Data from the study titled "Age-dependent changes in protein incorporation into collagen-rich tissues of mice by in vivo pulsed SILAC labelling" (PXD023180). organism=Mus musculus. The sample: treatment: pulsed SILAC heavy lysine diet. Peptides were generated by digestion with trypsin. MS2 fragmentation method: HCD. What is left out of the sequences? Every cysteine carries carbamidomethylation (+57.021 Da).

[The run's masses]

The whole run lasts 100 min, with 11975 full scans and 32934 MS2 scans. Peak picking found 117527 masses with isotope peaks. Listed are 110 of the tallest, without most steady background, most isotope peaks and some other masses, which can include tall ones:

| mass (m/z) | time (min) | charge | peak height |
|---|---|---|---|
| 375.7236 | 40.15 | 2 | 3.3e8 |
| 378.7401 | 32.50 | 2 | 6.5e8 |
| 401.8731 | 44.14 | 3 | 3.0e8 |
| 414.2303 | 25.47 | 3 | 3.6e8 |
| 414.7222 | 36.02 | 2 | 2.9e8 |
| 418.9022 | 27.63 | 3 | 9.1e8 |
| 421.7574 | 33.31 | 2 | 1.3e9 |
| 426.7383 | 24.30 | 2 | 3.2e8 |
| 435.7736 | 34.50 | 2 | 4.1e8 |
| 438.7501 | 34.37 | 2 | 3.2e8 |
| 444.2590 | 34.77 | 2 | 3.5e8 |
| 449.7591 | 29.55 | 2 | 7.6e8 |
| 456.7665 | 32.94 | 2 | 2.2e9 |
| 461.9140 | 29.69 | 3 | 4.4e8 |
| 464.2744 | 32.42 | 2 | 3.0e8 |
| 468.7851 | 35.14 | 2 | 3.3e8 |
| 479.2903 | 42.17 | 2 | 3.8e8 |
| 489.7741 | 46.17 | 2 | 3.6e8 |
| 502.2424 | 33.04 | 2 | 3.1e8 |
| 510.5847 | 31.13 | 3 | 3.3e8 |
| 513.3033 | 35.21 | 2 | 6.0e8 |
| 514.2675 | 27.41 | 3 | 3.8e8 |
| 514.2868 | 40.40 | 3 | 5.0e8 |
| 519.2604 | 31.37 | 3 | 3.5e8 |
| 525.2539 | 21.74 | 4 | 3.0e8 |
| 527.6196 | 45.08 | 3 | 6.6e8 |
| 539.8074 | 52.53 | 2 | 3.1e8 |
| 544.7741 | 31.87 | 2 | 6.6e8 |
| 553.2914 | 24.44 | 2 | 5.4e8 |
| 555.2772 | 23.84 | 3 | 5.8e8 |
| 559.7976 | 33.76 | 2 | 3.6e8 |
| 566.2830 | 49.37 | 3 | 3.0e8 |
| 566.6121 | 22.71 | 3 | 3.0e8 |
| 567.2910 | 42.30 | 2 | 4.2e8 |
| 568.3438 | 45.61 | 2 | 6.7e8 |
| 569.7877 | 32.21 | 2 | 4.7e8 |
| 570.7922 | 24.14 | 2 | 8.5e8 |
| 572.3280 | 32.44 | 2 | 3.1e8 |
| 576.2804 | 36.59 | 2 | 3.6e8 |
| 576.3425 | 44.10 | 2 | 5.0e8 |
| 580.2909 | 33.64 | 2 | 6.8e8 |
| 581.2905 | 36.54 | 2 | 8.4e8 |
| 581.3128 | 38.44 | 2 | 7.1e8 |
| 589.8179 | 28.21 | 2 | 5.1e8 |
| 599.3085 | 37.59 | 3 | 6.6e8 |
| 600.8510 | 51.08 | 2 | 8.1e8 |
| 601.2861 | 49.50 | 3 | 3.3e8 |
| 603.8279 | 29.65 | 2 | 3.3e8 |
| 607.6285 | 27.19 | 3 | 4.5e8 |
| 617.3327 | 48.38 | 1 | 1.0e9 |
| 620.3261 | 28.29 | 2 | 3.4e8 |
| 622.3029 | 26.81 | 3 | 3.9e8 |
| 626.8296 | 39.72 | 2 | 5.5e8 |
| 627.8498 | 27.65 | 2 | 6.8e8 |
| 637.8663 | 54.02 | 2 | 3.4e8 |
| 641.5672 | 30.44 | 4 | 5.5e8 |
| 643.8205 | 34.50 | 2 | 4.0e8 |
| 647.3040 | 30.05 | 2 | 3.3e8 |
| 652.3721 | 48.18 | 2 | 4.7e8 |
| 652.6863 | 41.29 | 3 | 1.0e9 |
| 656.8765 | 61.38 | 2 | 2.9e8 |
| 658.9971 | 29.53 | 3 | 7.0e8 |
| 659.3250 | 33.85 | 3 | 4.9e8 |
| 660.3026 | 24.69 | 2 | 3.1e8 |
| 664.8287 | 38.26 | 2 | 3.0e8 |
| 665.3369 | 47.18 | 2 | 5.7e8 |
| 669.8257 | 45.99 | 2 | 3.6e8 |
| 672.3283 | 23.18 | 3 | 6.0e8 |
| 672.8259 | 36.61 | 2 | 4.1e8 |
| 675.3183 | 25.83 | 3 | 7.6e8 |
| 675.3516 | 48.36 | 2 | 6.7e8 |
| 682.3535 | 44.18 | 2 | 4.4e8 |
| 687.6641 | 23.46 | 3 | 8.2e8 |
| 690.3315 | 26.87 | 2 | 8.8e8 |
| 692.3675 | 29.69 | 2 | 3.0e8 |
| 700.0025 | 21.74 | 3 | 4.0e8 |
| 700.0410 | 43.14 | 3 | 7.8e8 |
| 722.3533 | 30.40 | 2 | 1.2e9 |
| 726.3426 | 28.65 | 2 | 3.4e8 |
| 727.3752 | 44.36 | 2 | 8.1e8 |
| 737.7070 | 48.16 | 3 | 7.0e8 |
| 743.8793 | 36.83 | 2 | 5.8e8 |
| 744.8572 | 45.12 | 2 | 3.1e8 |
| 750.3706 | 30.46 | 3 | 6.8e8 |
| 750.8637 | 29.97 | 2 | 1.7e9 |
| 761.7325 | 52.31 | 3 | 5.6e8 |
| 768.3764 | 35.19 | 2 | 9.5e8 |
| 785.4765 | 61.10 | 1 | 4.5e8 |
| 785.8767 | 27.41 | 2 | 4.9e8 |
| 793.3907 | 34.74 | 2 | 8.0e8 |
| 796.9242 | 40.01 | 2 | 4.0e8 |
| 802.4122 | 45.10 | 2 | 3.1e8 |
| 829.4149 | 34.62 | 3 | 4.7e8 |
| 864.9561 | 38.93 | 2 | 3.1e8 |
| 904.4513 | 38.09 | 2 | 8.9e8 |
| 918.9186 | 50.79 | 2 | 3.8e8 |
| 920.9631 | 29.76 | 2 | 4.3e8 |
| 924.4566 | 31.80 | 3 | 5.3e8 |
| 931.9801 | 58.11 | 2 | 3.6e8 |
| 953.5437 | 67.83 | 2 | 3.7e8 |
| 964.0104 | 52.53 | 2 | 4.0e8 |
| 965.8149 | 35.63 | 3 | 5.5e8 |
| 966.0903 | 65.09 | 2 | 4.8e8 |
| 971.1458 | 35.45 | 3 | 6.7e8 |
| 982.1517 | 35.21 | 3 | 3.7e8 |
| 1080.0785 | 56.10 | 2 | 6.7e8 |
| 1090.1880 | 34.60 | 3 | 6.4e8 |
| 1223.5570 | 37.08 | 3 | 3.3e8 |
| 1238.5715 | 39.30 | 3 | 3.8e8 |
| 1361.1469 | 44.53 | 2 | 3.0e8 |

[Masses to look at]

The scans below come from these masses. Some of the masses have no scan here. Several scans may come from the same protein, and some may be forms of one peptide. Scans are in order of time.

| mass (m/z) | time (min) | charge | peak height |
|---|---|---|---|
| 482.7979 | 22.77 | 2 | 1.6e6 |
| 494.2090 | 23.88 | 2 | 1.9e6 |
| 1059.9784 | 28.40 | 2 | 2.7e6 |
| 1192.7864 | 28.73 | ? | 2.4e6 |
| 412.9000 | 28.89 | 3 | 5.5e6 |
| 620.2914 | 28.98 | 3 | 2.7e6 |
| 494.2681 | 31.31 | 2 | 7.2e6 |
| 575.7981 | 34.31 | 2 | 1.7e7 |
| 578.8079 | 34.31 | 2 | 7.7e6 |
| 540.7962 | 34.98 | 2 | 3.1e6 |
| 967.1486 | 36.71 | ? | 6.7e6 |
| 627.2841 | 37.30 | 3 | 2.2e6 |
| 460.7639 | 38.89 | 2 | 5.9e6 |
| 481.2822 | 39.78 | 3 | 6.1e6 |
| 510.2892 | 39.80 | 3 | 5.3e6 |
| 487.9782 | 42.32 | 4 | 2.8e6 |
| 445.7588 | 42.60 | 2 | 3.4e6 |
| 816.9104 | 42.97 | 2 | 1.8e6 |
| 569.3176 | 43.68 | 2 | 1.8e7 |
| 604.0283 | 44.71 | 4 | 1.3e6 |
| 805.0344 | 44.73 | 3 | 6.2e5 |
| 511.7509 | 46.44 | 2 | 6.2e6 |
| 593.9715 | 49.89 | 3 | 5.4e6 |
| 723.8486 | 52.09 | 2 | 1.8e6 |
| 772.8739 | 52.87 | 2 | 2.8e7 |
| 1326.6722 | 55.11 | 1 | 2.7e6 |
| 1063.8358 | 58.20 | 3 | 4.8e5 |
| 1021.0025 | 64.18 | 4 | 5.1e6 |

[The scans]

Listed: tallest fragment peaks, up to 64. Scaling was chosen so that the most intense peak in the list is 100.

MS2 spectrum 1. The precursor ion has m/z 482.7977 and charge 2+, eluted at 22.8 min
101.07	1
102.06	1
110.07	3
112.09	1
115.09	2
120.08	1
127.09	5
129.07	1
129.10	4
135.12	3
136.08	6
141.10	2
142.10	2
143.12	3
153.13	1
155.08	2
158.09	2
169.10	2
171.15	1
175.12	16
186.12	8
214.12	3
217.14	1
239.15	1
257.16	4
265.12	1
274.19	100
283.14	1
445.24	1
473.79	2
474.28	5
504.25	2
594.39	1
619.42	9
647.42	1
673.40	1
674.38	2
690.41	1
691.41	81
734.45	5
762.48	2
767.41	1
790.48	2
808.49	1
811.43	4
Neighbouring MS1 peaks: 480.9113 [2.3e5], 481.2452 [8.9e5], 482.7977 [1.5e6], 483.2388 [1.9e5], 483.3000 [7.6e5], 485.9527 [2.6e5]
Interpreted peaks:
- 175.12: y1
- 274.19: y2
- 691.41: b5
- 790.48: b6
- 158.09: y1-NH3
- 257.16: y2-NH3
- 673.40: b5-H2O
- 674.38: b5-NH3
- 101.07: a1
- 762.48: a6
- 473.79: precursor-H2O^2
- 474.28: precursor-NH3^2
- 110.07: immonium H
- 112.09: immonium R-NH3
Candidate sequences:
1. QRHIRVR: 0.25
2. another sequence or form: 0.75
Protein: Small ribosomal subunit protein uS4 (Rps9, Q6ZWN5), if the peptide is right

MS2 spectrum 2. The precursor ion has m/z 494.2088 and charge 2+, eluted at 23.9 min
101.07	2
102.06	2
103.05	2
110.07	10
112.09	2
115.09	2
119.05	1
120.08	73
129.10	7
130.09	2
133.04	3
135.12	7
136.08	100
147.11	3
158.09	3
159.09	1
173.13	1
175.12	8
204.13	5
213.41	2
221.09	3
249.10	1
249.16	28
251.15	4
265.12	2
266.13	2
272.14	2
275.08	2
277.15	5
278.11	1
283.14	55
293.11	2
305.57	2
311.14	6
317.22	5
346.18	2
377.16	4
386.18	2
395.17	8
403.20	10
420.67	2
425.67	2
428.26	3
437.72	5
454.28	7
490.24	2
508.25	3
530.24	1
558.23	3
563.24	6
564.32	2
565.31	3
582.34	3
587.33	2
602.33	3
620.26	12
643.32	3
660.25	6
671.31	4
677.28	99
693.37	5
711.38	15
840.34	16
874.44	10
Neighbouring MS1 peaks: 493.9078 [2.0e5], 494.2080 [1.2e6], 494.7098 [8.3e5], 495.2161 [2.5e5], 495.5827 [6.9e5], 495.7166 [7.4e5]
Interpreted peaks:
- 175.12: y1
- 346.18: y3
- 403.20: y4
- 563.24: y5
- 620.26: y6
- 677.28: y7
- 840.34: y8
- 420.67: y8^2
- 311.14: b2
- 158.09: y1-NH3
- 272.14: y2-NH3
- 386.18: y4-NH3
- 660.25: y7-NH3
- 283.14: a2
- 221.09: internal-YG
- 275.08: internal-GGC
- 278.11: internal-YGG
- 112.09: immonium R-NH3
- 120.08: immonium F
- 133.04: immonium C(cam)
- 136.08: immonium Y
Candidate sequences:
1. FYGGCGGNR: 0.99
Protein: Amyloid-beta precursor protein (App, P12023)

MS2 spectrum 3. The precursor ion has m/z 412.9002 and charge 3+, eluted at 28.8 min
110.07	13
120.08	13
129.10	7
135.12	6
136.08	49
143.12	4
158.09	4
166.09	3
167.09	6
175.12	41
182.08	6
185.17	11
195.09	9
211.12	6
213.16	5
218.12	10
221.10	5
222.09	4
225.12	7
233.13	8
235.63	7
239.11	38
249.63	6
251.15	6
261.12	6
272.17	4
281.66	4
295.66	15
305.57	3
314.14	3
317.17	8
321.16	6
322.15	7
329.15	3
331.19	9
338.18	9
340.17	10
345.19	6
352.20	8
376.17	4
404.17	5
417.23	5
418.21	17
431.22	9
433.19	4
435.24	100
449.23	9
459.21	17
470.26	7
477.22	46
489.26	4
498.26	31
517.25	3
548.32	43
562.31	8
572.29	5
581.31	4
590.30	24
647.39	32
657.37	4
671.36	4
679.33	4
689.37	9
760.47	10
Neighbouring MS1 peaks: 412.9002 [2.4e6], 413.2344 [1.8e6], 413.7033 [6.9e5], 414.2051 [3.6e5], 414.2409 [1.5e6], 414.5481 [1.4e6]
Interpreted peaks:
- 175.12: y1
- 338.18: y2
- 435.24: y3
- 218.12: y3^2
- 548.32: y4
- 647.39: y5
- 760.47: y6
- 239.11: b2
- 340.17: b3
- 477.22: b4
- 590.30: b5
- 295.66: b5^2
- 689.37: b6
- 345.19: b6^2
- 158.09: y1-NH3
- 321.16: y2-NH3
- 417.23: y3-H2O
- 418.21: y3-NH3
- 221.10: b2-H2O
- 322.15: b3-H2O
- 459.21: b4-H2O
- 572.29: b5-H2O
- 671.36: b6-H2O
- 211.12: a2
- 449.23: a4
- 562.31: a5
- 185.17: internal-IV-CO
- 213.16: internal-IV
- 233.13: internal-PY-CO
- 251.15: internal-HI
- 261.12: internal-PY
- 352.20: internal-THI
- 376.17: internal-HTH
- 489.26: internal-HTHI
- 110.07: immonium H
- 136.08: immonium Y
Candidate sequences:
1. THTHIVIPYR: 0.99
Protein: Amyloid-beta precursor protein (App, P12023)

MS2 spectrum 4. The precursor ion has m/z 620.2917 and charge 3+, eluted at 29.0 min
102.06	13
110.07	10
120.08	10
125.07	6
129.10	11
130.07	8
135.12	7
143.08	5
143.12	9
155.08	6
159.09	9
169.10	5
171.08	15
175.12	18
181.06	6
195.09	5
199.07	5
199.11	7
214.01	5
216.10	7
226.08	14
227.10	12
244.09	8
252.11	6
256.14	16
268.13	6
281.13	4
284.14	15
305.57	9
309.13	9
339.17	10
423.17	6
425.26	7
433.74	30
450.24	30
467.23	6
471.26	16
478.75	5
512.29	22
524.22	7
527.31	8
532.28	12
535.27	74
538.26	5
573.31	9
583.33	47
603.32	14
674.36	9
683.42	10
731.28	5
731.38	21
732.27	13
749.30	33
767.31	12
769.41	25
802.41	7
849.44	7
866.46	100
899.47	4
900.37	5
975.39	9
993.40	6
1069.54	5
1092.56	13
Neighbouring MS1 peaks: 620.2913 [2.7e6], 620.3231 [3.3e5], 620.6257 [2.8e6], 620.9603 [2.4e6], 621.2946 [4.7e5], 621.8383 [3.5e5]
Interpreted peaks:
- 175.12: y1
- 425.26: y3
- 512.29: y4
- 583.33: y5
- 769.41: y6
- 866.46: y7
- 433.74: y7^2
- 1092.56: y9
- 244.09: b2
- 767.31: b7
- 993.40: b9
- 849.44: y7-NH3
- 226.08: b2-H2O
- 749.30: b7-H2O
- 975.39: b9-H2O
- 102.06: a1
- 216.10: a2
- 195.09: internal-GH
- 199.11: internal-PE-CO
- 227.10: internal-PE
- 252.11: internal-HN
- 256.14: internal-PW-CO
- 284.14: internal-PW
- 309.13: internal-NGH
- 423.17: internal-NGHN
- 110.07: immonium H
- 159.09: immonium W
Candidate sequences:
1. ENTNGHNPEPWASHLR: 0.99
Protein: Melanotransferrin (Meltf, Q9R0R1)

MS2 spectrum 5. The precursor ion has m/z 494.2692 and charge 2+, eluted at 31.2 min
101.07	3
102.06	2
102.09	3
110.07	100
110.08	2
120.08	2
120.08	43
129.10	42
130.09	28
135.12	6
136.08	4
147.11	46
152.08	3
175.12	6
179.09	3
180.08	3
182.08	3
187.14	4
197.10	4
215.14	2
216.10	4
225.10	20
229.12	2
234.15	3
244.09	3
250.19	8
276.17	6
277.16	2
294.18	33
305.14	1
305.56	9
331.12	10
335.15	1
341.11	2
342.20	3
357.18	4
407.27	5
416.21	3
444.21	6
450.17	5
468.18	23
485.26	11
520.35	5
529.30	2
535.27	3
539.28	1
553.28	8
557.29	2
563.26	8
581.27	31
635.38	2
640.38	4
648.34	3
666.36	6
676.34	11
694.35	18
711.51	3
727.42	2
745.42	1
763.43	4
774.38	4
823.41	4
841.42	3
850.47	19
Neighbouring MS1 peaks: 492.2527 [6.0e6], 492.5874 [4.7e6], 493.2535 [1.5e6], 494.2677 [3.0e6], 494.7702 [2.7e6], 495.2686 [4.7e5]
Interpreted peaks:
- 147.11: y1
- 294.18: y2
- 407.27: y3
- 520.35: y4
- 635.38: y5
- 763.43: y6
- 850.47: y7
- 225.10: b2
- 468.18: b4
- 581.27: b5
- 694.35: b6
- 841.42: b7
- 129.10: y1-H2O
- 130.09: y1-NH3
- 276.17: y2-H2O
- 277.16: y2-NH3
- 745.42: y6-H2O
- 335.15: b3-H2O
- 450.17: b4-H2O
- 563.26: b5-H2O
- 676.34: b6-H2O
- 823.41: b7-H2O
- 197.10: a2
- 553.28: a5
- 666.36: a6
- 485.26: precursor-H2O^2
- 216.10: internal-SQ
- 229.12: internal-DL
- 244.09: internal-QD
- 331.12: internal-SQD
- 342.20: internal-DLL
- 357.18: internal-QDL
- 444.21: internal-SQDL
- 101.07: immonium Q
- 110.07: immonium H
- 120.08: immonium F
Candidate sequences:
1. HSQDLLFK: 0.90
Protein: Melanotransferrin (Meltf, Q9R0R1)

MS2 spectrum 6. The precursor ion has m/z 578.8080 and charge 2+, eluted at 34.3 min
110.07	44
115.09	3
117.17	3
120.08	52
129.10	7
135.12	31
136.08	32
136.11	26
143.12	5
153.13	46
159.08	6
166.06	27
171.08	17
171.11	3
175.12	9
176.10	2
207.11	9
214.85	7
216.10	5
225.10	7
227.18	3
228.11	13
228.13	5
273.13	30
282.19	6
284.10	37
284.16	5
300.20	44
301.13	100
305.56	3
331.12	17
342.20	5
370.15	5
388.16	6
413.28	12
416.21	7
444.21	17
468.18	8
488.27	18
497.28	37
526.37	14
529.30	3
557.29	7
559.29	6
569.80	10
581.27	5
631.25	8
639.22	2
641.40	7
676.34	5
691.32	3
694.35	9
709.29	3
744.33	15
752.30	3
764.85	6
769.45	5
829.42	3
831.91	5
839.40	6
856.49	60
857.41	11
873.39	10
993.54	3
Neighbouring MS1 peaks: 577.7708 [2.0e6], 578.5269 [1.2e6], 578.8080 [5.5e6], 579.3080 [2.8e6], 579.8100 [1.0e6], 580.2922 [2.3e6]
Interpreted peaks:
- 153.13: y1
- 300.20: y2
- 413.28: y3
- 526.37: y4
- 641.40: y5
- 769.45: y6
- 856.49: y7
- 993.54: y8
- 497.28: y8^2
- 301.13: b2
- 388.16: b3
- 631.25: b5
- 744.33: b6
- 857.41: b7
- 135.12: y1-H2O
- 136.11: y1-NH3
- 282.19: y2-H2O
- 488.27: y8-H2O^2
- 370.15: b3-H2O
- 839.40: b7-H2O
- 273.13: a2
- 829.42: a7
- 569.80: precursor-H2O^2
- 216.10: internal-SQ
- 225.10: internal-HS
- 227.18: internal-LL
- 331.12: internal-SQD
- 342.20: internal-DLL
- 444.21: internal-SQDL
- 468.18: internal-HSQD
- 110.07: immonium H
- 120.08: immonium F
- 136.08: immonium Y
Candidate sequences:
1. YHSQDLLFK(+6.02): 0.99
Protein: Melanotransferrin (Meltf, Q9R0R1)

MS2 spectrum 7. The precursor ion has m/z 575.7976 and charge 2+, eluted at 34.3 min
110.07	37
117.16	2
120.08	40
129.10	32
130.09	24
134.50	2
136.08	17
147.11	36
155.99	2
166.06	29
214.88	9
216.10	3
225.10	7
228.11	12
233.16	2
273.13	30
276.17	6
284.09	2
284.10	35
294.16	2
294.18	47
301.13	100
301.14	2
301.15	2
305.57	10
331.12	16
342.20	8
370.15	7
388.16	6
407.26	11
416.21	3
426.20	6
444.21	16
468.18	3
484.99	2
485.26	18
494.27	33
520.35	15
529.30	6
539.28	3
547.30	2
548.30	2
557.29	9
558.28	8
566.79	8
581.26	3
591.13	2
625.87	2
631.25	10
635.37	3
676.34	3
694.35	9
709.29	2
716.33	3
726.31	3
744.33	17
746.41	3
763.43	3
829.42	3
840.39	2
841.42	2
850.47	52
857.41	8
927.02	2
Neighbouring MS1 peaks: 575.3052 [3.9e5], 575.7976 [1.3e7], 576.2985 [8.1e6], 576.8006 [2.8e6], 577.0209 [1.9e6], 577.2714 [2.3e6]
Relative to scan 6, this peptide measures about 6.02 Da lighter. Shared peaks include that scan's b2, b3, b5, b6 and b7. Shifted by that mass: scan 6's y1 to 147.11, y2 to 294.18, y3 to 407.26, y4 to 520.35, y5 to 635.37.
Interpreted peaks:
- 147.11: y1
- 294.18: y2
- 407.26: y3
- 520.35: y4
- 635.37: y5
- 763.43: y6
- 850.47: y7
- 494.27: y8^2
- 301.13: b2
- 388.16: b3
- 631.25: b5
- 744.33: b6
- 857.41: b7
- 129.10: y1-H2O
- 130.09: y1-NH3
- 276.17: y2-H2O
- 746.41: y6-NH3
- 485.26: y8-H2O^2
- 370.15: b3-H2O
- 726.31: b6-H2O
- 840.39: b7-NH3
- 273.13: a2
- 716.33: a6
- 829.42: a7
- 566.79: precursor-H2O^2
- 216.10: internal-SQ
- 225.10: internal-HS
- 331.12: internal-SQD
- 342.20: internal-DLL
- 444.21: internal-SQDL
- 468.18: internal-HSQD
- 110.07: immonium H
- 120.08: immonium F
- 136.08: immonium Y
Candidate sequences:
1. YHSQDLLFK: 0.99
Protein: Melanotransferrin (Meltf, Q9R0R1)

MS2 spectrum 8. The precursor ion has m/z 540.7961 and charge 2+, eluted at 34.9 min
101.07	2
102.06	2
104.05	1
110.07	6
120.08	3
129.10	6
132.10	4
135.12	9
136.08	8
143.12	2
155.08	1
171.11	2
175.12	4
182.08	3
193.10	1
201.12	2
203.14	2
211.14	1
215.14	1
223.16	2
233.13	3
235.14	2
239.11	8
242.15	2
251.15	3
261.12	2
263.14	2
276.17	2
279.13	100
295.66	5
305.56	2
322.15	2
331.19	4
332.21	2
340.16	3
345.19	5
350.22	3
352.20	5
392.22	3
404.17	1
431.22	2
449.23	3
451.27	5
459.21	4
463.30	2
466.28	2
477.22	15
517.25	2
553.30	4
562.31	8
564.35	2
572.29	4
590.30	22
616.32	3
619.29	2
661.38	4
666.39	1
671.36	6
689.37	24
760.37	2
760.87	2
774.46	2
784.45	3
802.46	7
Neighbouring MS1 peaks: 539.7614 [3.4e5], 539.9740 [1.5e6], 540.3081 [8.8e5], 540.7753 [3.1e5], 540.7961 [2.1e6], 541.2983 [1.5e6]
Relative to scan 3, this peptide measures about 156.10 Da lighter. Shared peaks include that scan's b2, b3, b4, b5, b5^2, b6 and b6^2. Moved by the same mass: scan 3's y2 to 182.08 (y1 here), y3 to 279.13 (y2 here), y4 to 392.22 (y3 here).
Interpreted peaks:
- 182.08: y1
- 279.13: y2
- 392.22: y3
- 239.11: b2
- 340.16: b3
- 477.22: b4
- 590.30: b5
- 295.66: b5^2
- 689.37: b6
- 345.19: b6^2
- 802.46: b7
- 261.12: y2-H2O
- 322.15: b3-H2O
- 459.21: b4-H2O
- 572.29: b5-H2O
- 671.36: b6-H2O
- 784.45: b7-H2O
- 449.23: a4
- 562.31: a5
- 661.38: a6
- 774.46: a7
- 211.14: internal-IP
- 223.16: internal-HI-CO
- 251.15: internal-HI
- 350.22: internal-HIV
- 352.20: internal-THI
- 451.27: internal-THIV
- 463.30: internal-HIVI
- 110.07: immonium H
- 136.08: immonium Y
Candidate sequences:
1. THTHIVIPY: 0.99
Protein: Amyloid-beta precursor protein (App, P12023)

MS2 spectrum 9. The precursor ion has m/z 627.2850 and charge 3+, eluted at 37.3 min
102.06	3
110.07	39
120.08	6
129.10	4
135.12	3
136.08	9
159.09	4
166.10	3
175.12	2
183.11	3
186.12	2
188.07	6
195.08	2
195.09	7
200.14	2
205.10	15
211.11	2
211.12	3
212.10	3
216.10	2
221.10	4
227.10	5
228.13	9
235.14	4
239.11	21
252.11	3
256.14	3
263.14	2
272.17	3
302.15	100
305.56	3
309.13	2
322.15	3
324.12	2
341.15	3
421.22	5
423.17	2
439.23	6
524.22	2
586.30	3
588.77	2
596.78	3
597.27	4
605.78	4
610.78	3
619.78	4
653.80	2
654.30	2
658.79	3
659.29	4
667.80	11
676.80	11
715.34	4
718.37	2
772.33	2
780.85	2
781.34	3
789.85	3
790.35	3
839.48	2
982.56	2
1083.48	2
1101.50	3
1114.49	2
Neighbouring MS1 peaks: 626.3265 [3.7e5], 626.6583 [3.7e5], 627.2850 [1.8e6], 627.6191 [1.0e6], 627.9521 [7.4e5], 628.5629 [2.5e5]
Interpreted peaks:
- 205.10: y1
- 302.15: y2
- 239.11: b2
- 439.23: b4
- 586.30: b5
- 715.34: b6
- 1101.50: b10
- 619.78: b11^2
- 676.80: b12^2
- 789.85: b14^2
- 221.10: b2-H2O
- 322.15: b3-H2O
- 421.22: b4-H2O
- 1083.48: b10-H2O
- 610.78: b11-H2O^2
- 667.80: b12-H2O^2
- 780.85: b14-H2O^2
- 781.34: b14-NH3^2
- 211.12: a2
- 195.09: internal-GH
- 212.10: internal-NP
- 216.10: internal-NT
- 227.10: internal-PE
- 252.11: internal-HN
- 309.13: internal-NGH
- 341.15: internal-NPE
- 423.17: internal-NGHN
- 102.06: immonium E
- 110.07: immonium H
- 120.08: immonium F
- 159.09: immonium W
- 790.35: b14^2 iso1
Candidate sequences:
1. HTTVFENTNGHNPEPW: 0.99
Protein: Melanotransferrin (Meltf, Q9R0R1)

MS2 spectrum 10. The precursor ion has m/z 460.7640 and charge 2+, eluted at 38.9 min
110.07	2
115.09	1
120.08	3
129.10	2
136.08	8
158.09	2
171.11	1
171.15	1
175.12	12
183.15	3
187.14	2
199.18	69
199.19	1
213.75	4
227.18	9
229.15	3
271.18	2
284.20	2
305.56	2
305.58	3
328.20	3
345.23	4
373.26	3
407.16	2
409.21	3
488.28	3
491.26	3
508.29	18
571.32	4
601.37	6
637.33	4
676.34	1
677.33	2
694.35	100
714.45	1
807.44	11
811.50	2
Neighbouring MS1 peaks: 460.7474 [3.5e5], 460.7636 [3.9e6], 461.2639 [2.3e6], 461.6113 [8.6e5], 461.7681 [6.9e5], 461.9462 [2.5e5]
Interpreted peaks:
- 175.12: y1
- 345.23: y3
- 508.29: y4
- 637.33: y5
- 694.35: y6
- 807.44: y7
- 227.18: b2
- 284.20: b3
- 158.09: y1-NH3
- 271.18: y2-NH3
- 328.20: y3-NH3
- 491.26: y4-NH3
- 676.34: y6-H2O
- 677.33: y6-NH3
- 199.18: a2
- 171.11: internal-IG
- 407.16: internal-GEYG
- 136.08: immonium Y
Candidate sequences:
1. LIGEYGLR: 0.99
Protein: Small ribosomal subunit protein uS4 (Rps9, Q6ZWN5)

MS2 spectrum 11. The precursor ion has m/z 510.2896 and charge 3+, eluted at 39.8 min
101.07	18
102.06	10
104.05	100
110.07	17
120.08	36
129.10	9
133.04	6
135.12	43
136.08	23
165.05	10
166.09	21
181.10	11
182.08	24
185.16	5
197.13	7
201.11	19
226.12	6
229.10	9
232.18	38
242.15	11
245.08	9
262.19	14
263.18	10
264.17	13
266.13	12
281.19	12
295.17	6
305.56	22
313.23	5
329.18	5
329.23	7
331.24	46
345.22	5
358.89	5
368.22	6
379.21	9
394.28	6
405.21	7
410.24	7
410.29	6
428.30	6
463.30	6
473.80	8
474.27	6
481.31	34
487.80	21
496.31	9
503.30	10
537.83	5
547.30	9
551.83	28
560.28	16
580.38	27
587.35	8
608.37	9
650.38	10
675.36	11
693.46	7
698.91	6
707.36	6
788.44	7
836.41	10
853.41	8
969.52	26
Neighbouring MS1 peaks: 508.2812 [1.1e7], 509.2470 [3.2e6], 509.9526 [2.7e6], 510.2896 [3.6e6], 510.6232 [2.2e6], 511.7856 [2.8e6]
Interpreted peaks:
- 281.19: y2
- 394.28: y3
- 481.31: y4
- 580.38: y5
- 693.46: y6
- 463.30: b4
- 707.36: b6
- 836.41: b7
- 135.12: y1-H2O
- 263.18: y2-H2O
- 264.17: y2-NH3
- 101.07: immonium Q
- 102.06: immonium E
Candidate sequences:
1. SK(+6.02)QLEDELVSLQK(+6.02): 0.90
Protein: Tropomyosin alpha-1 chain (Tpm1, P58771)

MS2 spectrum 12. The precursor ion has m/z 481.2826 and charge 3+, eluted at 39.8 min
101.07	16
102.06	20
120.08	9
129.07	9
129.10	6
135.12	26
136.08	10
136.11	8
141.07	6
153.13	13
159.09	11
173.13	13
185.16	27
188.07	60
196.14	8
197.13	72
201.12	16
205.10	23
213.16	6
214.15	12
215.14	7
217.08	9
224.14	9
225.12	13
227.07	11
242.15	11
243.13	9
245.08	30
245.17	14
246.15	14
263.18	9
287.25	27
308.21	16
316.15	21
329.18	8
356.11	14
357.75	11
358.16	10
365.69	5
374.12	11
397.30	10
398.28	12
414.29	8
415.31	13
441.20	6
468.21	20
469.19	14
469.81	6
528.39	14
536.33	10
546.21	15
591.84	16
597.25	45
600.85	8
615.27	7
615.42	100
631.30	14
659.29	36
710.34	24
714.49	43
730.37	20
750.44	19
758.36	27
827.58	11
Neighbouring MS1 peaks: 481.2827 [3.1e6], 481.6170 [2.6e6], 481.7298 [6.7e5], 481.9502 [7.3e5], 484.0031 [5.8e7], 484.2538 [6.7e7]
Interpreted peaks:
- 153.13: y1
- 287.25: y2
- 415.31: y3
- 528.39: y4
- 615.42: y5
- 308.21: y5^2
- 714.49: y6
- 357.75: y6^2
- 827.58: y7
- 414.29: y7^2
- 536.33: y9^2
- 600.85: y10^2
- 242.15: b2
- 615.27: b5
- 135.12: y1-H2O
- 136.11: y1-NH3
- 397.30: y3-H2O
- 398.28: y3-NH3
- 469.81: y8-H2O^2
- 591.84: y10-H2O^2
- 224.14: b2-H2O
- 225.12: b2-NH3
- 468.21: b4-H2O
- 469.19: b4-NH3
- 597.25: b5-H2O
- 710.34: b6-H2O
- 101.07: a1
- 214.15: a2
- 173.13: internal-SL-CO
- 185.16: internal-LV-CO
- 201.12: internal-SL
- 213.16: internal-LV
- 215.14: internal-LE-CO
- 217.08: internal-ED-CO
- 227.07: internal-ED-H2O
- 243.13: internal-LE
- 245.08: internal-ED
- 263.18: internal-QK(+6.02)
- 329.18: internal-SLQ
- 356.11: internal-EDE-H2O
- 358.16: internal-LED
- 374.12: internal-EDE
- 102.06: immonium E
Candidate sequences:
1. QLEDELVSLQK(+6.02)K(+6.02): 0.99
Protein: Tropomyosin alpha-1 chain (Tpm1, P58771)

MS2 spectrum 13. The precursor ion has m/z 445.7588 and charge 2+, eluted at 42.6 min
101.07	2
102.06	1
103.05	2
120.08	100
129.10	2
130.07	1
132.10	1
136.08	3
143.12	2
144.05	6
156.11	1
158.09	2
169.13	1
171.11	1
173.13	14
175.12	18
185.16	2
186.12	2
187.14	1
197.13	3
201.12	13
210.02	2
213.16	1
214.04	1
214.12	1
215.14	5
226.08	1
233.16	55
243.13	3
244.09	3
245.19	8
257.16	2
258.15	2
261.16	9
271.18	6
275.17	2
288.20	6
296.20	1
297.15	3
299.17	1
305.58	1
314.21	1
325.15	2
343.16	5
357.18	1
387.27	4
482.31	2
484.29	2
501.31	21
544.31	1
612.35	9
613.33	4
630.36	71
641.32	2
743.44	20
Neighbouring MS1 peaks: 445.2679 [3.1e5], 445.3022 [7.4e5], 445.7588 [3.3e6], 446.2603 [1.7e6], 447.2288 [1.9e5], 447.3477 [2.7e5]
Interpreted peaks:
- 175.12: y1
- 288.20: y2
- 387.27: y3
- 630.36: y5
- 743.44: y6
- 261.16: b2
- 158.09: y1-NH3
- 271.18: y2-NH3
- 484.29: y4-H2O
- 612.35: y5-H2O
- 613.33: y5-NH3
- 233.16: a2
- 185.16: internal-VL-CO
- 213.16: internal-VL
- 244.09: internal-QD
- 343.16: internal-QDV
- 357.18: internal-LQD
- 101.07: immonium Q
- 120.08: immonium F
Candidate sequences:
1. FLQDVLR: 0.75
2. another sequence or form: 0.25
Protein: DBF4-type zinc finger-containing protein 2 homolog (Zdbf2, Q5SS00), if the peptide is right

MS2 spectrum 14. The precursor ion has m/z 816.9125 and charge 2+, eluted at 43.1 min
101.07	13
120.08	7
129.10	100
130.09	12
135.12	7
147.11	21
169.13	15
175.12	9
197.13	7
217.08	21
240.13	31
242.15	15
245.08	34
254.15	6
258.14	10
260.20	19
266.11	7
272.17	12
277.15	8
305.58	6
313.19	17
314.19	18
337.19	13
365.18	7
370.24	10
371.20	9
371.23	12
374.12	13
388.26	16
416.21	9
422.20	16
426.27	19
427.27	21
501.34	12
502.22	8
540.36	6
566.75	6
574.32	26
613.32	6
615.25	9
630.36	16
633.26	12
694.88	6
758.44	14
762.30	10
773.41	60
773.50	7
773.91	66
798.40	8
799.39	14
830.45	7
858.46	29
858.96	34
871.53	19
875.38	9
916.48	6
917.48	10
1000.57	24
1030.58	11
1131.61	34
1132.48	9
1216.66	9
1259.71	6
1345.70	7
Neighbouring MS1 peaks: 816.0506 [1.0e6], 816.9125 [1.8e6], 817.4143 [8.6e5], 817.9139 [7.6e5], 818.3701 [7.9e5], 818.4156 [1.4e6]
Interpreted peaks:
- 147.11: y1
- 260.20: y2
- 388.26: y3
- 501.34: y4
- 758.44: y6
- 871.53: y7
- 1000.57: y8
- 1131.61: y9
- 1259.71: y10
- 630.36: y10^2
- 694.88: y11^2
- 245.08: b2
- 374.12: b3
- 502.22: b4
- 633.26: b5
- 762.30: b6
- 875.38: b7
- 1132.48: b9
- 566.75: b9^2
- 129.10: y1-H2O
- 130.09: y1-NH3
- 370.24: y3-H2O
- 371.23: y3-NH3
- 615.25: b5-H2O
- 217.08: a2
- 371.20: internal-ELQ
- 101.07: immonium Q
Candidate sequences:
1. DEEKMELQEIQLK: 0.50
2. DEEKMEIQEIQLK: 0.50
I/L variants: identical fragment masses.
Protein: Tropomyosin alpha-1 chain (Tpm1, P58771) (or a close relative)

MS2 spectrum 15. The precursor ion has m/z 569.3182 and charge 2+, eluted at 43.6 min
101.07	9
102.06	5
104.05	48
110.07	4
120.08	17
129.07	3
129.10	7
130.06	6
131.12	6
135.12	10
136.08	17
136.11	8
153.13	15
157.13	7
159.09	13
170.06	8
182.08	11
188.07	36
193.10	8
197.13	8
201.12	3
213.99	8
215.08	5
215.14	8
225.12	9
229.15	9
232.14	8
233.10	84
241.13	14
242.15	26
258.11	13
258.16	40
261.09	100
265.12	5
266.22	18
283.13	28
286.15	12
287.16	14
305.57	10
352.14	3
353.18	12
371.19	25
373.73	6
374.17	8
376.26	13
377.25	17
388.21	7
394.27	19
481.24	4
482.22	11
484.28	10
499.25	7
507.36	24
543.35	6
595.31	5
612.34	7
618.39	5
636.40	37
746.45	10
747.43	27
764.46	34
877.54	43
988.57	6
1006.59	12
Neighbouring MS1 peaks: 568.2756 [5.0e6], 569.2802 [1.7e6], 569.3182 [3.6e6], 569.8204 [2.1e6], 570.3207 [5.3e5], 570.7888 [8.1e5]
Interpreted peaks:
- 153.13: y1
- 266.22: y2
- 394.27: y3
- 507.36: y4
- 636.40: y5
- 764.46: y6
- 877.54: y7
- 1006.59: y8
- 261.09: b2
- 374.17: b3
- 135.12: y1-H2O
- 136.11: y1-NH3
- 376.26: y3-H2O
- 377.25: y3-NH3
- 618.39: y5-H2O
- 746.45: y6-H2O
- 747.43: y6-NH3
- 373.73: y6-H2O^2
- 988.57: y8-H2O
- 233.10: a2
- 242.15: internal-LQ
- 258.11: internal-QE
- 353.18: internal-ELQ-H2O
- 371.19: internal-ELQ
- 484.28: internal-LQEI
- 499.25: internal-QEIQ
- 101.07: immonium Q
- 102.06: immonium E
- 104.05: immonium M
Candidate sequences:
1. MELQEIQLK(+6.02): 0.50
2. MEIQEIQLK(+6.02): 0.50
I/L variants: identical fragment masses.
Protein: Tropomyosin alpha-1 chain (Tpm1, P58771) (or a close relative)

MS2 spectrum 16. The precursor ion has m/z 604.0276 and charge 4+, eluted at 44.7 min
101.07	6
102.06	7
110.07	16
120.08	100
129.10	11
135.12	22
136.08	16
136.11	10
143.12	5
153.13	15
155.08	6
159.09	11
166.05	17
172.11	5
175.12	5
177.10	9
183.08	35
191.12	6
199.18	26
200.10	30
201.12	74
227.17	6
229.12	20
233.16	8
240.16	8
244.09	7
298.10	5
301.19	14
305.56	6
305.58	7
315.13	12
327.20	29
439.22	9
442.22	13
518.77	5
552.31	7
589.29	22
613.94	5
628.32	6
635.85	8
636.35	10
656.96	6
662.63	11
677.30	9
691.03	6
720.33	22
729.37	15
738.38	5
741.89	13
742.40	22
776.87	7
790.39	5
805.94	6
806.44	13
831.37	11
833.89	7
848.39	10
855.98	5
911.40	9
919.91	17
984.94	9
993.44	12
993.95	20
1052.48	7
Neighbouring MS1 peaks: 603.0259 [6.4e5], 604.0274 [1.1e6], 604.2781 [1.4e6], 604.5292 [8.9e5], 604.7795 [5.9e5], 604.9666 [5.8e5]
Interpreted peaks:
- 153.13: y1
- 240.16: y2
- 327.20: y3
- 442.22: y4
- 589.29: y5
- 720.33: y6
- 848.39: y7
- 1052.48: y9
- 833.89: y14^2
- 919.91: y16^2
- 993.44: y17^2
- 662.63: y17^3
- 200.10: b2
- 315.13: b3
- 135.12: y1-H2O
- 136.11: y1-NH3
- 831.37: y7-NH3
- 911.40: y16-NH3^2
- 984.94: y17-NH3^2
- 183.08: b2-NH3
- 298.10: b3-NH3
- 172.11: a2
- 201.12: internal-DL-CO
- 229.12: internal-DL
- 244.09: internal-QD
- 101.07: immonium Q
- 110.07: immonium H
- 120.08: immonium F
- 993.95: y17^2 iso1
Candidate sequences:
1. AQDLFGDDHNK(+6.02)NGFQMFDSSK(+6.02): 0.99
Protein: Melanotransferrin (Meltf, Q9R0R1)

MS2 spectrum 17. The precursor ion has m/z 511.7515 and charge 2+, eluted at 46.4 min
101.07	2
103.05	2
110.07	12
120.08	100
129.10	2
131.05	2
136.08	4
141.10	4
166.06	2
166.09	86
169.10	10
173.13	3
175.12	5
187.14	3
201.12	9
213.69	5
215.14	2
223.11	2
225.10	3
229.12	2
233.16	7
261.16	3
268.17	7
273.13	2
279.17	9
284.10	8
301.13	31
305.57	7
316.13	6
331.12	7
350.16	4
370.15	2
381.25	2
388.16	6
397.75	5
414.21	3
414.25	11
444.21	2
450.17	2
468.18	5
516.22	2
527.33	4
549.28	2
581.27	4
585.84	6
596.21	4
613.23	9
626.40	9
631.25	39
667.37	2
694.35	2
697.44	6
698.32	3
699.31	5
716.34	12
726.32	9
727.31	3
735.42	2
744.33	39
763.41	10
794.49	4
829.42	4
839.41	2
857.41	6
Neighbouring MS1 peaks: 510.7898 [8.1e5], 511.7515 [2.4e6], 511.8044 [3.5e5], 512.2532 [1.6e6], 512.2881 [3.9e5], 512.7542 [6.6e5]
Compared with scan 7, the neutral mass is about 128.09 Da lighter. Recurring here: scan 7's b2, b3, b5, b6 and b7. Moved by the same mass: that scan's y2 to 166.09 (y1 here), y3 to 279.17 (y2 here).
Interpreted peaks:
- 166.09: y1
- 279.17: y2
- 301.13: b2
- 388.16: b3
- 516.22: b4
- 631.25: b5
- 316.13: b5^2
- 744.33: b6
- 857.41: b7
- 261.16: y2-H2O
- 370.15: b3-H2O
- 613.23: b5-H2O
- 726.32: b6-H2O
- 727.31: b6-NH3
- 839.41: b7-H2O
- 273.13: a2
- 716.34: a6
- 829.42: a7
- 201.12: internal-DL-CO
- 225.10: internal-HS
- 229.12: internal-DL
- 331.12: internal-SQD
- 444.21: internal-SQDL
- 468.18: internal-HSQD
- 101.07: immonium Q
- 110.07: immonium H
- 120.08: immonium F
- 136.08: immonium Y
Candidate sequences:
1. YHSQDLLF: 0.99
Protein: Melanotransferrin (Meltf, Q9R0R1)

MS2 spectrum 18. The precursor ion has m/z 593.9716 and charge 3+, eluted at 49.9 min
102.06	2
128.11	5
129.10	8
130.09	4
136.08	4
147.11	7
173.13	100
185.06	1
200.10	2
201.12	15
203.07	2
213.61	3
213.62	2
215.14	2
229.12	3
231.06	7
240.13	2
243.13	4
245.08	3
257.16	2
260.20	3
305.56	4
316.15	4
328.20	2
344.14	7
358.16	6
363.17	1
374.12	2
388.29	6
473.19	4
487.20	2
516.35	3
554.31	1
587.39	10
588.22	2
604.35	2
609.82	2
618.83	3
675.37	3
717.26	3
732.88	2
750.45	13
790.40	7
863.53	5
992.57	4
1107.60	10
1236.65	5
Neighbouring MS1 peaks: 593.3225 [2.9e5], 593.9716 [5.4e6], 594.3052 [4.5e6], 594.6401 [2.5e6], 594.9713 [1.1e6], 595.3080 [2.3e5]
Interpreted peaks:
- 147.11: y1
- 260.20: y2
- 388.29: y3
- 516.35: y4
- 587.39: y5
- 750.45: y6
- 863.53: y7
- 992.57: y8
- 1107.60: y9
- 554.31: y9^2
- 1236.65: y10
- 618.83: y10^2
- 675.37: y11^2
- 732.88: y12^2
- 790.40: y13^2
- 201.12: b2
- 316.15: b3
- 129.10: y1-H2O
- 130.09: y1-NH3
- 609.82: y10-H2O^2
- 173.13: a2
- 200.10: internal-AQ
- 203.07: internal-DD-CO
- 215.14: internal-LE-CO
- 229.12: internal-ID
- 231.06: internal-DD
- 243.13: internal-LE
- 245.08: internal-ED
- 257.16: internal-QK
- 328.20: internal-AQK
- 344.14: internal-IDD
- 358.16: internal-DLE
- 363.17: internal-YAQ
- 374.12: internal-EDE
- 473.19: internal-DDLE
- 487.20: internal-LEDE
- 102.06: immonium E
- 136.08: immonium Y
Candidate sequences:
1. SIDDLEDELYAQKLK: 0.99
Protein: Tropomyosin alpha-1 chain (Tpm1, P58771)

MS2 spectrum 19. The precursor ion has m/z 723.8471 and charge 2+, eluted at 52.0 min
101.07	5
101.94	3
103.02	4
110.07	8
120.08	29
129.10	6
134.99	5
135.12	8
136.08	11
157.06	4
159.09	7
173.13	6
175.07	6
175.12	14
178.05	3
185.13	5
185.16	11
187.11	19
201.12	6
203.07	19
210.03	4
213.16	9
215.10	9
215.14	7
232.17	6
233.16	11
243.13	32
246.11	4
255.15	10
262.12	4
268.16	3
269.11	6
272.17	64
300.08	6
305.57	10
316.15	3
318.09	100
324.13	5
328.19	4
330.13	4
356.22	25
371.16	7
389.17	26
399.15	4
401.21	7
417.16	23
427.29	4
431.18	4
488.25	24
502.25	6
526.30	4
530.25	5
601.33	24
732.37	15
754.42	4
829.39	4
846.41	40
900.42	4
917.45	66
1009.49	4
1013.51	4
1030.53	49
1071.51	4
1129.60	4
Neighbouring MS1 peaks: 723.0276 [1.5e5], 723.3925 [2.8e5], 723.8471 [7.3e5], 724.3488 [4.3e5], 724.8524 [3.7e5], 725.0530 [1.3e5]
Interpreted peaks:
- 175.12: y1
- 272.17: y2
- 401.21: y3
- 488.25: y4
- 601.33: y5
- 732.37: y6
- 846.41: y7
- 917.45: y8
- 1030.53: y9
- 1129.60: y10
- 203.07: b2
- 318.09: b3
- 417.16: b4
- 530.25: b5
- 255.15: y2-NH3
- 900.42: y8-NH3
- 1013.51: y9-NH3
- 300.08: b3-H2O
- 399.15: b4-H2O
- 175.07: a2
- 389.17: a4
- 502.25: a5
- 173.13: internal-IS-CO
- 185.13: internal-LA
- 185.16: internal-VL-CO
- 187.11: internal-DV-CO
- 201.12: internal-IS
- 213.16: internal-VL
- 215.10: internal-DV
- 328.19: internal-DVL
- 330.13: internal-DDV
Candidate sequences:
1. SDDVLANMISEPR: 0.99
Protein: Amyloid-beta precursor protein (App, P12023)

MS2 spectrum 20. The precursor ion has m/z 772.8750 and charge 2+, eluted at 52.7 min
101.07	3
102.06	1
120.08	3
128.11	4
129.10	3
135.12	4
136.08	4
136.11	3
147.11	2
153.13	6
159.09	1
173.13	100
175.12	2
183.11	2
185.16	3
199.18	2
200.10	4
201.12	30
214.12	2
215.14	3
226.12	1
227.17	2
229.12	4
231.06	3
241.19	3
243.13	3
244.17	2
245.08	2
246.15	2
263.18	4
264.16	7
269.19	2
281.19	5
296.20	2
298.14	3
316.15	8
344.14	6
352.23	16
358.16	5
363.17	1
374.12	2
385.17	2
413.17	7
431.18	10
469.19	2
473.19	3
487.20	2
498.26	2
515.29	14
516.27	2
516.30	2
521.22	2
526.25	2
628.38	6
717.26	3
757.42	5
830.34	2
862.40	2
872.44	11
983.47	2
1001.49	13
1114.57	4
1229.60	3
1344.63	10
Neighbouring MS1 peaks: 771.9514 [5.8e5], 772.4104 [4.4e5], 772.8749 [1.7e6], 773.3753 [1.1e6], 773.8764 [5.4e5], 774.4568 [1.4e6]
Against scan 18, this peptide measures about 235.16 Da lighter. Shared peaks include scan 18's b2 and b3. Moved by the same mass: scan 18's y3 to 153.13 (y1 here), y4 to 281.19 (y2 here), y5 to 352.23 (y3 here), y6 to 515.29 (y4 here), y7 to 628.38 (y5 here).
Interpreted peaks:
- 153.13: y1
- 281.19: y2
- 352.23: y3
- 515.29: y4
- 628.38: y5
- 757.42: y6
- 872.44: y7
- 1001.49: y8
- 1114.57: y9
- 1229.60: y10
- 1344.63: y11
- 201.12: b2
- 316.15: b3
- 431.18: b4
- 135.12: y1-H2O
- 136.11: y1-NH3
- 263.18: y2-H2O
- 264.16: y2-NH3
- 983.47: y8-H2O
- 183.11: b2-H2O
- 298.14: b3-H2O
- 413.17: b4-H2O
- 526.25: b5-H2O
- 173.13: a2
- 200.10: internal-AQ
- 215.14: internal-LE-CO
- 229.12: internal-ID
- 231.06: internal-DD
- 243.13: internal-LE
- 245.08: internal-ED
- 344.14: internal-IDD
- 358.16: internal-DLE
- 363.17: internal-YAQ
- 374.12: internal-EDE
- 473.19: internal-DDLE
- 487.20: internal-LEDE
- 521.22: internal-DELY
- 101.07: immonium Q
- 102.06: immonium E
- 136.08: immonium Y
Candidate sequences:
1. SIDDLEDELYAQK(+6.02): 0.99
Protein: Tropomyosin alpha-1 chain (Tpm1, P58771)

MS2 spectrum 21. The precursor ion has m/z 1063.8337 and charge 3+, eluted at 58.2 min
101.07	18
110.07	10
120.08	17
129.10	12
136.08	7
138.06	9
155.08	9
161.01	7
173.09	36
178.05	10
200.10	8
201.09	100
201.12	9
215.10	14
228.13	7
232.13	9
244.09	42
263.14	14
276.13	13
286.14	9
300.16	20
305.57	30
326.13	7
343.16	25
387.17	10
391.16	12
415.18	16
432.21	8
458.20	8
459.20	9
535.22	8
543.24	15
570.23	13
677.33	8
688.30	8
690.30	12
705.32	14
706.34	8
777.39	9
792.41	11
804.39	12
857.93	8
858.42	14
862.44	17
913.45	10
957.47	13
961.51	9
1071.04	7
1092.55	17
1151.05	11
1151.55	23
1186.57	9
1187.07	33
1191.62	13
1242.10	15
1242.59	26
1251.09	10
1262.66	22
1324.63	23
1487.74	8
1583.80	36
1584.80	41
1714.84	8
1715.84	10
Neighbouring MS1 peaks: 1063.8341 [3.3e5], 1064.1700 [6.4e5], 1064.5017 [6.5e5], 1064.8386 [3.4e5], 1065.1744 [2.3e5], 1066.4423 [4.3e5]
Interpreted peaks:
- 706.34: y6
- 862.44: y7
- 961.51: y8
- 1092.55: y9
- 1191.62: y10
- 1262.66: y11
- 1583.80: y14
- 792.41: y14^2
- 1714.84: y15
- 857.93: y15^2
- 957.47: y17^2
- 1071.04: y19^2
- 1151.05: y20^2
- 1186.57: y21^2
- 201.09: b2
- 300.16: b3
- 415.18: b4
- 543.24: b5
- 690.30: b6
- 1242.59: b22^2
- 913.45: y16-NH3^2
- 1242.10: y22-NH3^2
- 173.09: a2
- 200.10: internal-QA
- 215.10: internal-VD
- 228.13: internal-NL
- 244.09: internal-DQ
- 276.13: internal-QF
- 343.16: internal-VDQ
- 391.16: internal-DQF
- 459.20: internal-ACNL
- 101.07: immonium Q
- 110.07: immonium H
- 120.08: immonium F
- 858.42: y15^2 iso1
- 1151.55: y20^2 iso1
- 1584.80: y14 iso1
- 1715.84: y15 iso1
Candidate sequences:
1. AEVDQFQACNLAQMPSHAVMVRPDTNIF: 0.99
Protein: Melanotransferrin (Meltf, Q9R0R1)

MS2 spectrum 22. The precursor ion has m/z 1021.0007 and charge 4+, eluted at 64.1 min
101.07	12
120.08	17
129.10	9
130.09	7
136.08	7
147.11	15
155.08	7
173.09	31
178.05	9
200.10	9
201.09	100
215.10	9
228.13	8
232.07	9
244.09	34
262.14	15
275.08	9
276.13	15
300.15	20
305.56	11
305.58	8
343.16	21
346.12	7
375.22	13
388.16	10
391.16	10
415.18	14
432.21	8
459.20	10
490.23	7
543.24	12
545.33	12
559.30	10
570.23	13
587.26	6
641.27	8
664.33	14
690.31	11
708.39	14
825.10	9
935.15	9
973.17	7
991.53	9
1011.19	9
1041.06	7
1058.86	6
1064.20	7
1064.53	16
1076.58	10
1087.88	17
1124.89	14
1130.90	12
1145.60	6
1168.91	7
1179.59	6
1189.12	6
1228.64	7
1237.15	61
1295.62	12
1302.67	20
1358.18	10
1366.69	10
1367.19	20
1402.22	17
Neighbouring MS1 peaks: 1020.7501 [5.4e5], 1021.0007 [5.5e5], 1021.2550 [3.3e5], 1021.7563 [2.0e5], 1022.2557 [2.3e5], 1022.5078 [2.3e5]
Interpreted peaks:
- 147.11: y1
- 262.14: y2
- 375.22: y3
- 545.33: y5
- 708.39: y6
- 991.53: y17^2
- 1041.06: y18^2
- 1076.58: y19^2
- 1237.15: y22^2
- 825.10: y22^3
- 1302.67: y23^2
- 1366.69: y24^2
- 1402.22: y25^2
- 935.15: y25^3
- 1064.20: y28^3
- 1087.88: y29^3
- 1179.59: y31^3
- 201.09: b2
- 300.15: b3
- 415.18: b4
- 543.24: b5
- 690.31: b6
- 129.10: y1-H2O
- 130.09: y1-NH3
- 1228.64: y22-NH3^2
- 1358.18: y24-NH3^2
- 173.09: a2
- 200.10: internal-QA
- 215.10: internal-VD
- 228.13: internal-NL
- 232.07: internal-AC
- 244.09: internal-DQ
- 275.08: internal-CN
- 276.13: internal-QF
- 343.16: internal-VDQ
- 346.12: internal-ACN
- 388.16: internal-CNL
- 391.16: internal-DQF
- 459.20: internal-ACNL
- 490.23: internal-VDQF
- 101.07: immonium Q
- 120.08: immonium F
- 136.08: immonium Y
- 1064.53: y28^3 iso1
- 1367.19: y24^2 iso1
Candidate sequences:
1. AEVDQFQACNLAQMPSHAVMVRPDTNIFTVYGLLDK isolated at M+2: 0.70
2. AEVDQFQACN(+0.98)LAQMPSHAVMVRPDTNIFTVYGLLDK isolated at M+1: 0.20
3. AEVDQFQ(+0.98)ACNLAQMPSHAVMVRPDTNIFTVYGLLDK isolated at M+1: 0.05
The 1 Da shift has two readings: isotope or deamidation.
Protein: Melanotransferrin (Meltf, Q9R0R1)

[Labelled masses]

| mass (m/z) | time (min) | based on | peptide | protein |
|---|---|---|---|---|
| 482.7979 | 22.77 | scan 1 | QRHIRVR (only a guess) | Rps9, if the peptide is right |
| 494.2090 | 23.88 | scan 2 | FYGGCGGNR | App |
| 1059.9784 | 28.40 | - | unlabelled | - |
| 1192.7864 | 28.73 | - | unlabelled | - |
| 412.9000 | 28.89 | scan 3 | THTHIVIPYR | App |
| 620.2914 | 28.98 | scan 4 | ENTNGHNPEPWASHLR | Meltf |
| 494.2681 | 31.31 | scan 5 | HSQDLLFK | Meltf |
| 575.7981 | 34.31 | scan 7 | YHSQDLLFK | Meltf |
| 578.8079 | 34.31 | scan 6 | YHSQDLLFK(+6.02) | Meltf |
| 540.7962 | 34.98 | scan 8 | THTHIVIPY | App |
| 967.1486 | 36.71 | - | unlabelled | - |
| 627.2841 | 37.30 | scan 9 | HTTVFENTNGHNPEPW | Meltf |
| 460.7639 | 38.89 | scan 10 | LIGEYGLR | Rps9 |
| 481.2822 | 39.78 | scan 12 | QLEDELVSLQK(+6.02)K(+6.02) | Tpm1 |
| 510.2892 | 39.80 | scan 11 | SK(+6.02)QLEDELVSLQK(+6.02) | Tpm1 |
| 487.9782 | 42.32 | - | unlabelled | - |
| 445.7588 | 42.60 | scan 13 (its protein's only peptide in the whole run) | FLQDVLR (uncertain) | Zdbf2, if the peptide is right (rests on one peptide) |
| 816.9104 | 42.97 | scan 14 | DEEKMELQEIQLK (I or L uncertain) | Tpm1 (or a close relative) |
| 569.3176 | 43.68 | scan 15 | MELQEIQLK(+6.02) (I or L uncertain) | Tpm1 (or a close relative) |
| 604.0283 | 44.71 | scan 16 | AQDLFGDDHNK(+6.02)NGFQMFDSSK(+6.02) | Meltf |
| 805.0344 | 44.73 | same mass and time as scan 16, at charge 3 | AQDLFGDDHNK(+6.02)NGFQMFDSSK(+6.02) | Meltf |
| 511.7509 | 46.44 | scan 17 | YHSQDLLF | Meltf |
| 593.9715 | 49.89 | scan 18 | SIDDLEDELYAQKLK | Tpm1 |
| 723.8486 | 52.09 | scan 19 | SDDVLANMISEPR | App |
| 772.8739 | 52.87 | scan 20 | SIDDLEDELYAQK(+6.02) | Tpm1 |
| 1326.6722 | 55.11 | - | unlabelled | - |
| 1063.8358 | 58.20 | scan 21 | AEVDQFQACNLAQMPSHAVMVRPDTNIF | Meltf |
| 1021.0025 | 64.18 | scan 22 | AEVDQFQACNLAQMPSHAVMVRPDTNIFTVYGLLDK isolated at M+2 (uncertain) | Meltf |

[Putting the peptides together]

- Scans 2, 3, 8 and 19: 4 peptides of Amyloid-beta precursor protein (App, P12023). These scans cover residues 107-116, 320-328 and 573-585 of its 770 residues.
- Scans 4, 5, 6, 7, 9, 16, 17, 21 and 22: 8 peptides of Melanotransferrin (Meltf, Q9R0R1). These scans cover residues 575-595 and 609-674 of its 738 residues.
- Scans 11, 12, 14, 15, 18 and 20: 6 peptides of Tropomyosin alpha-1 chain (Tpm1, P58771). These scans cover residues 36-49, 137-149 and 252-266 of its 284 residues. 2 of the peptides could also come from a close relative.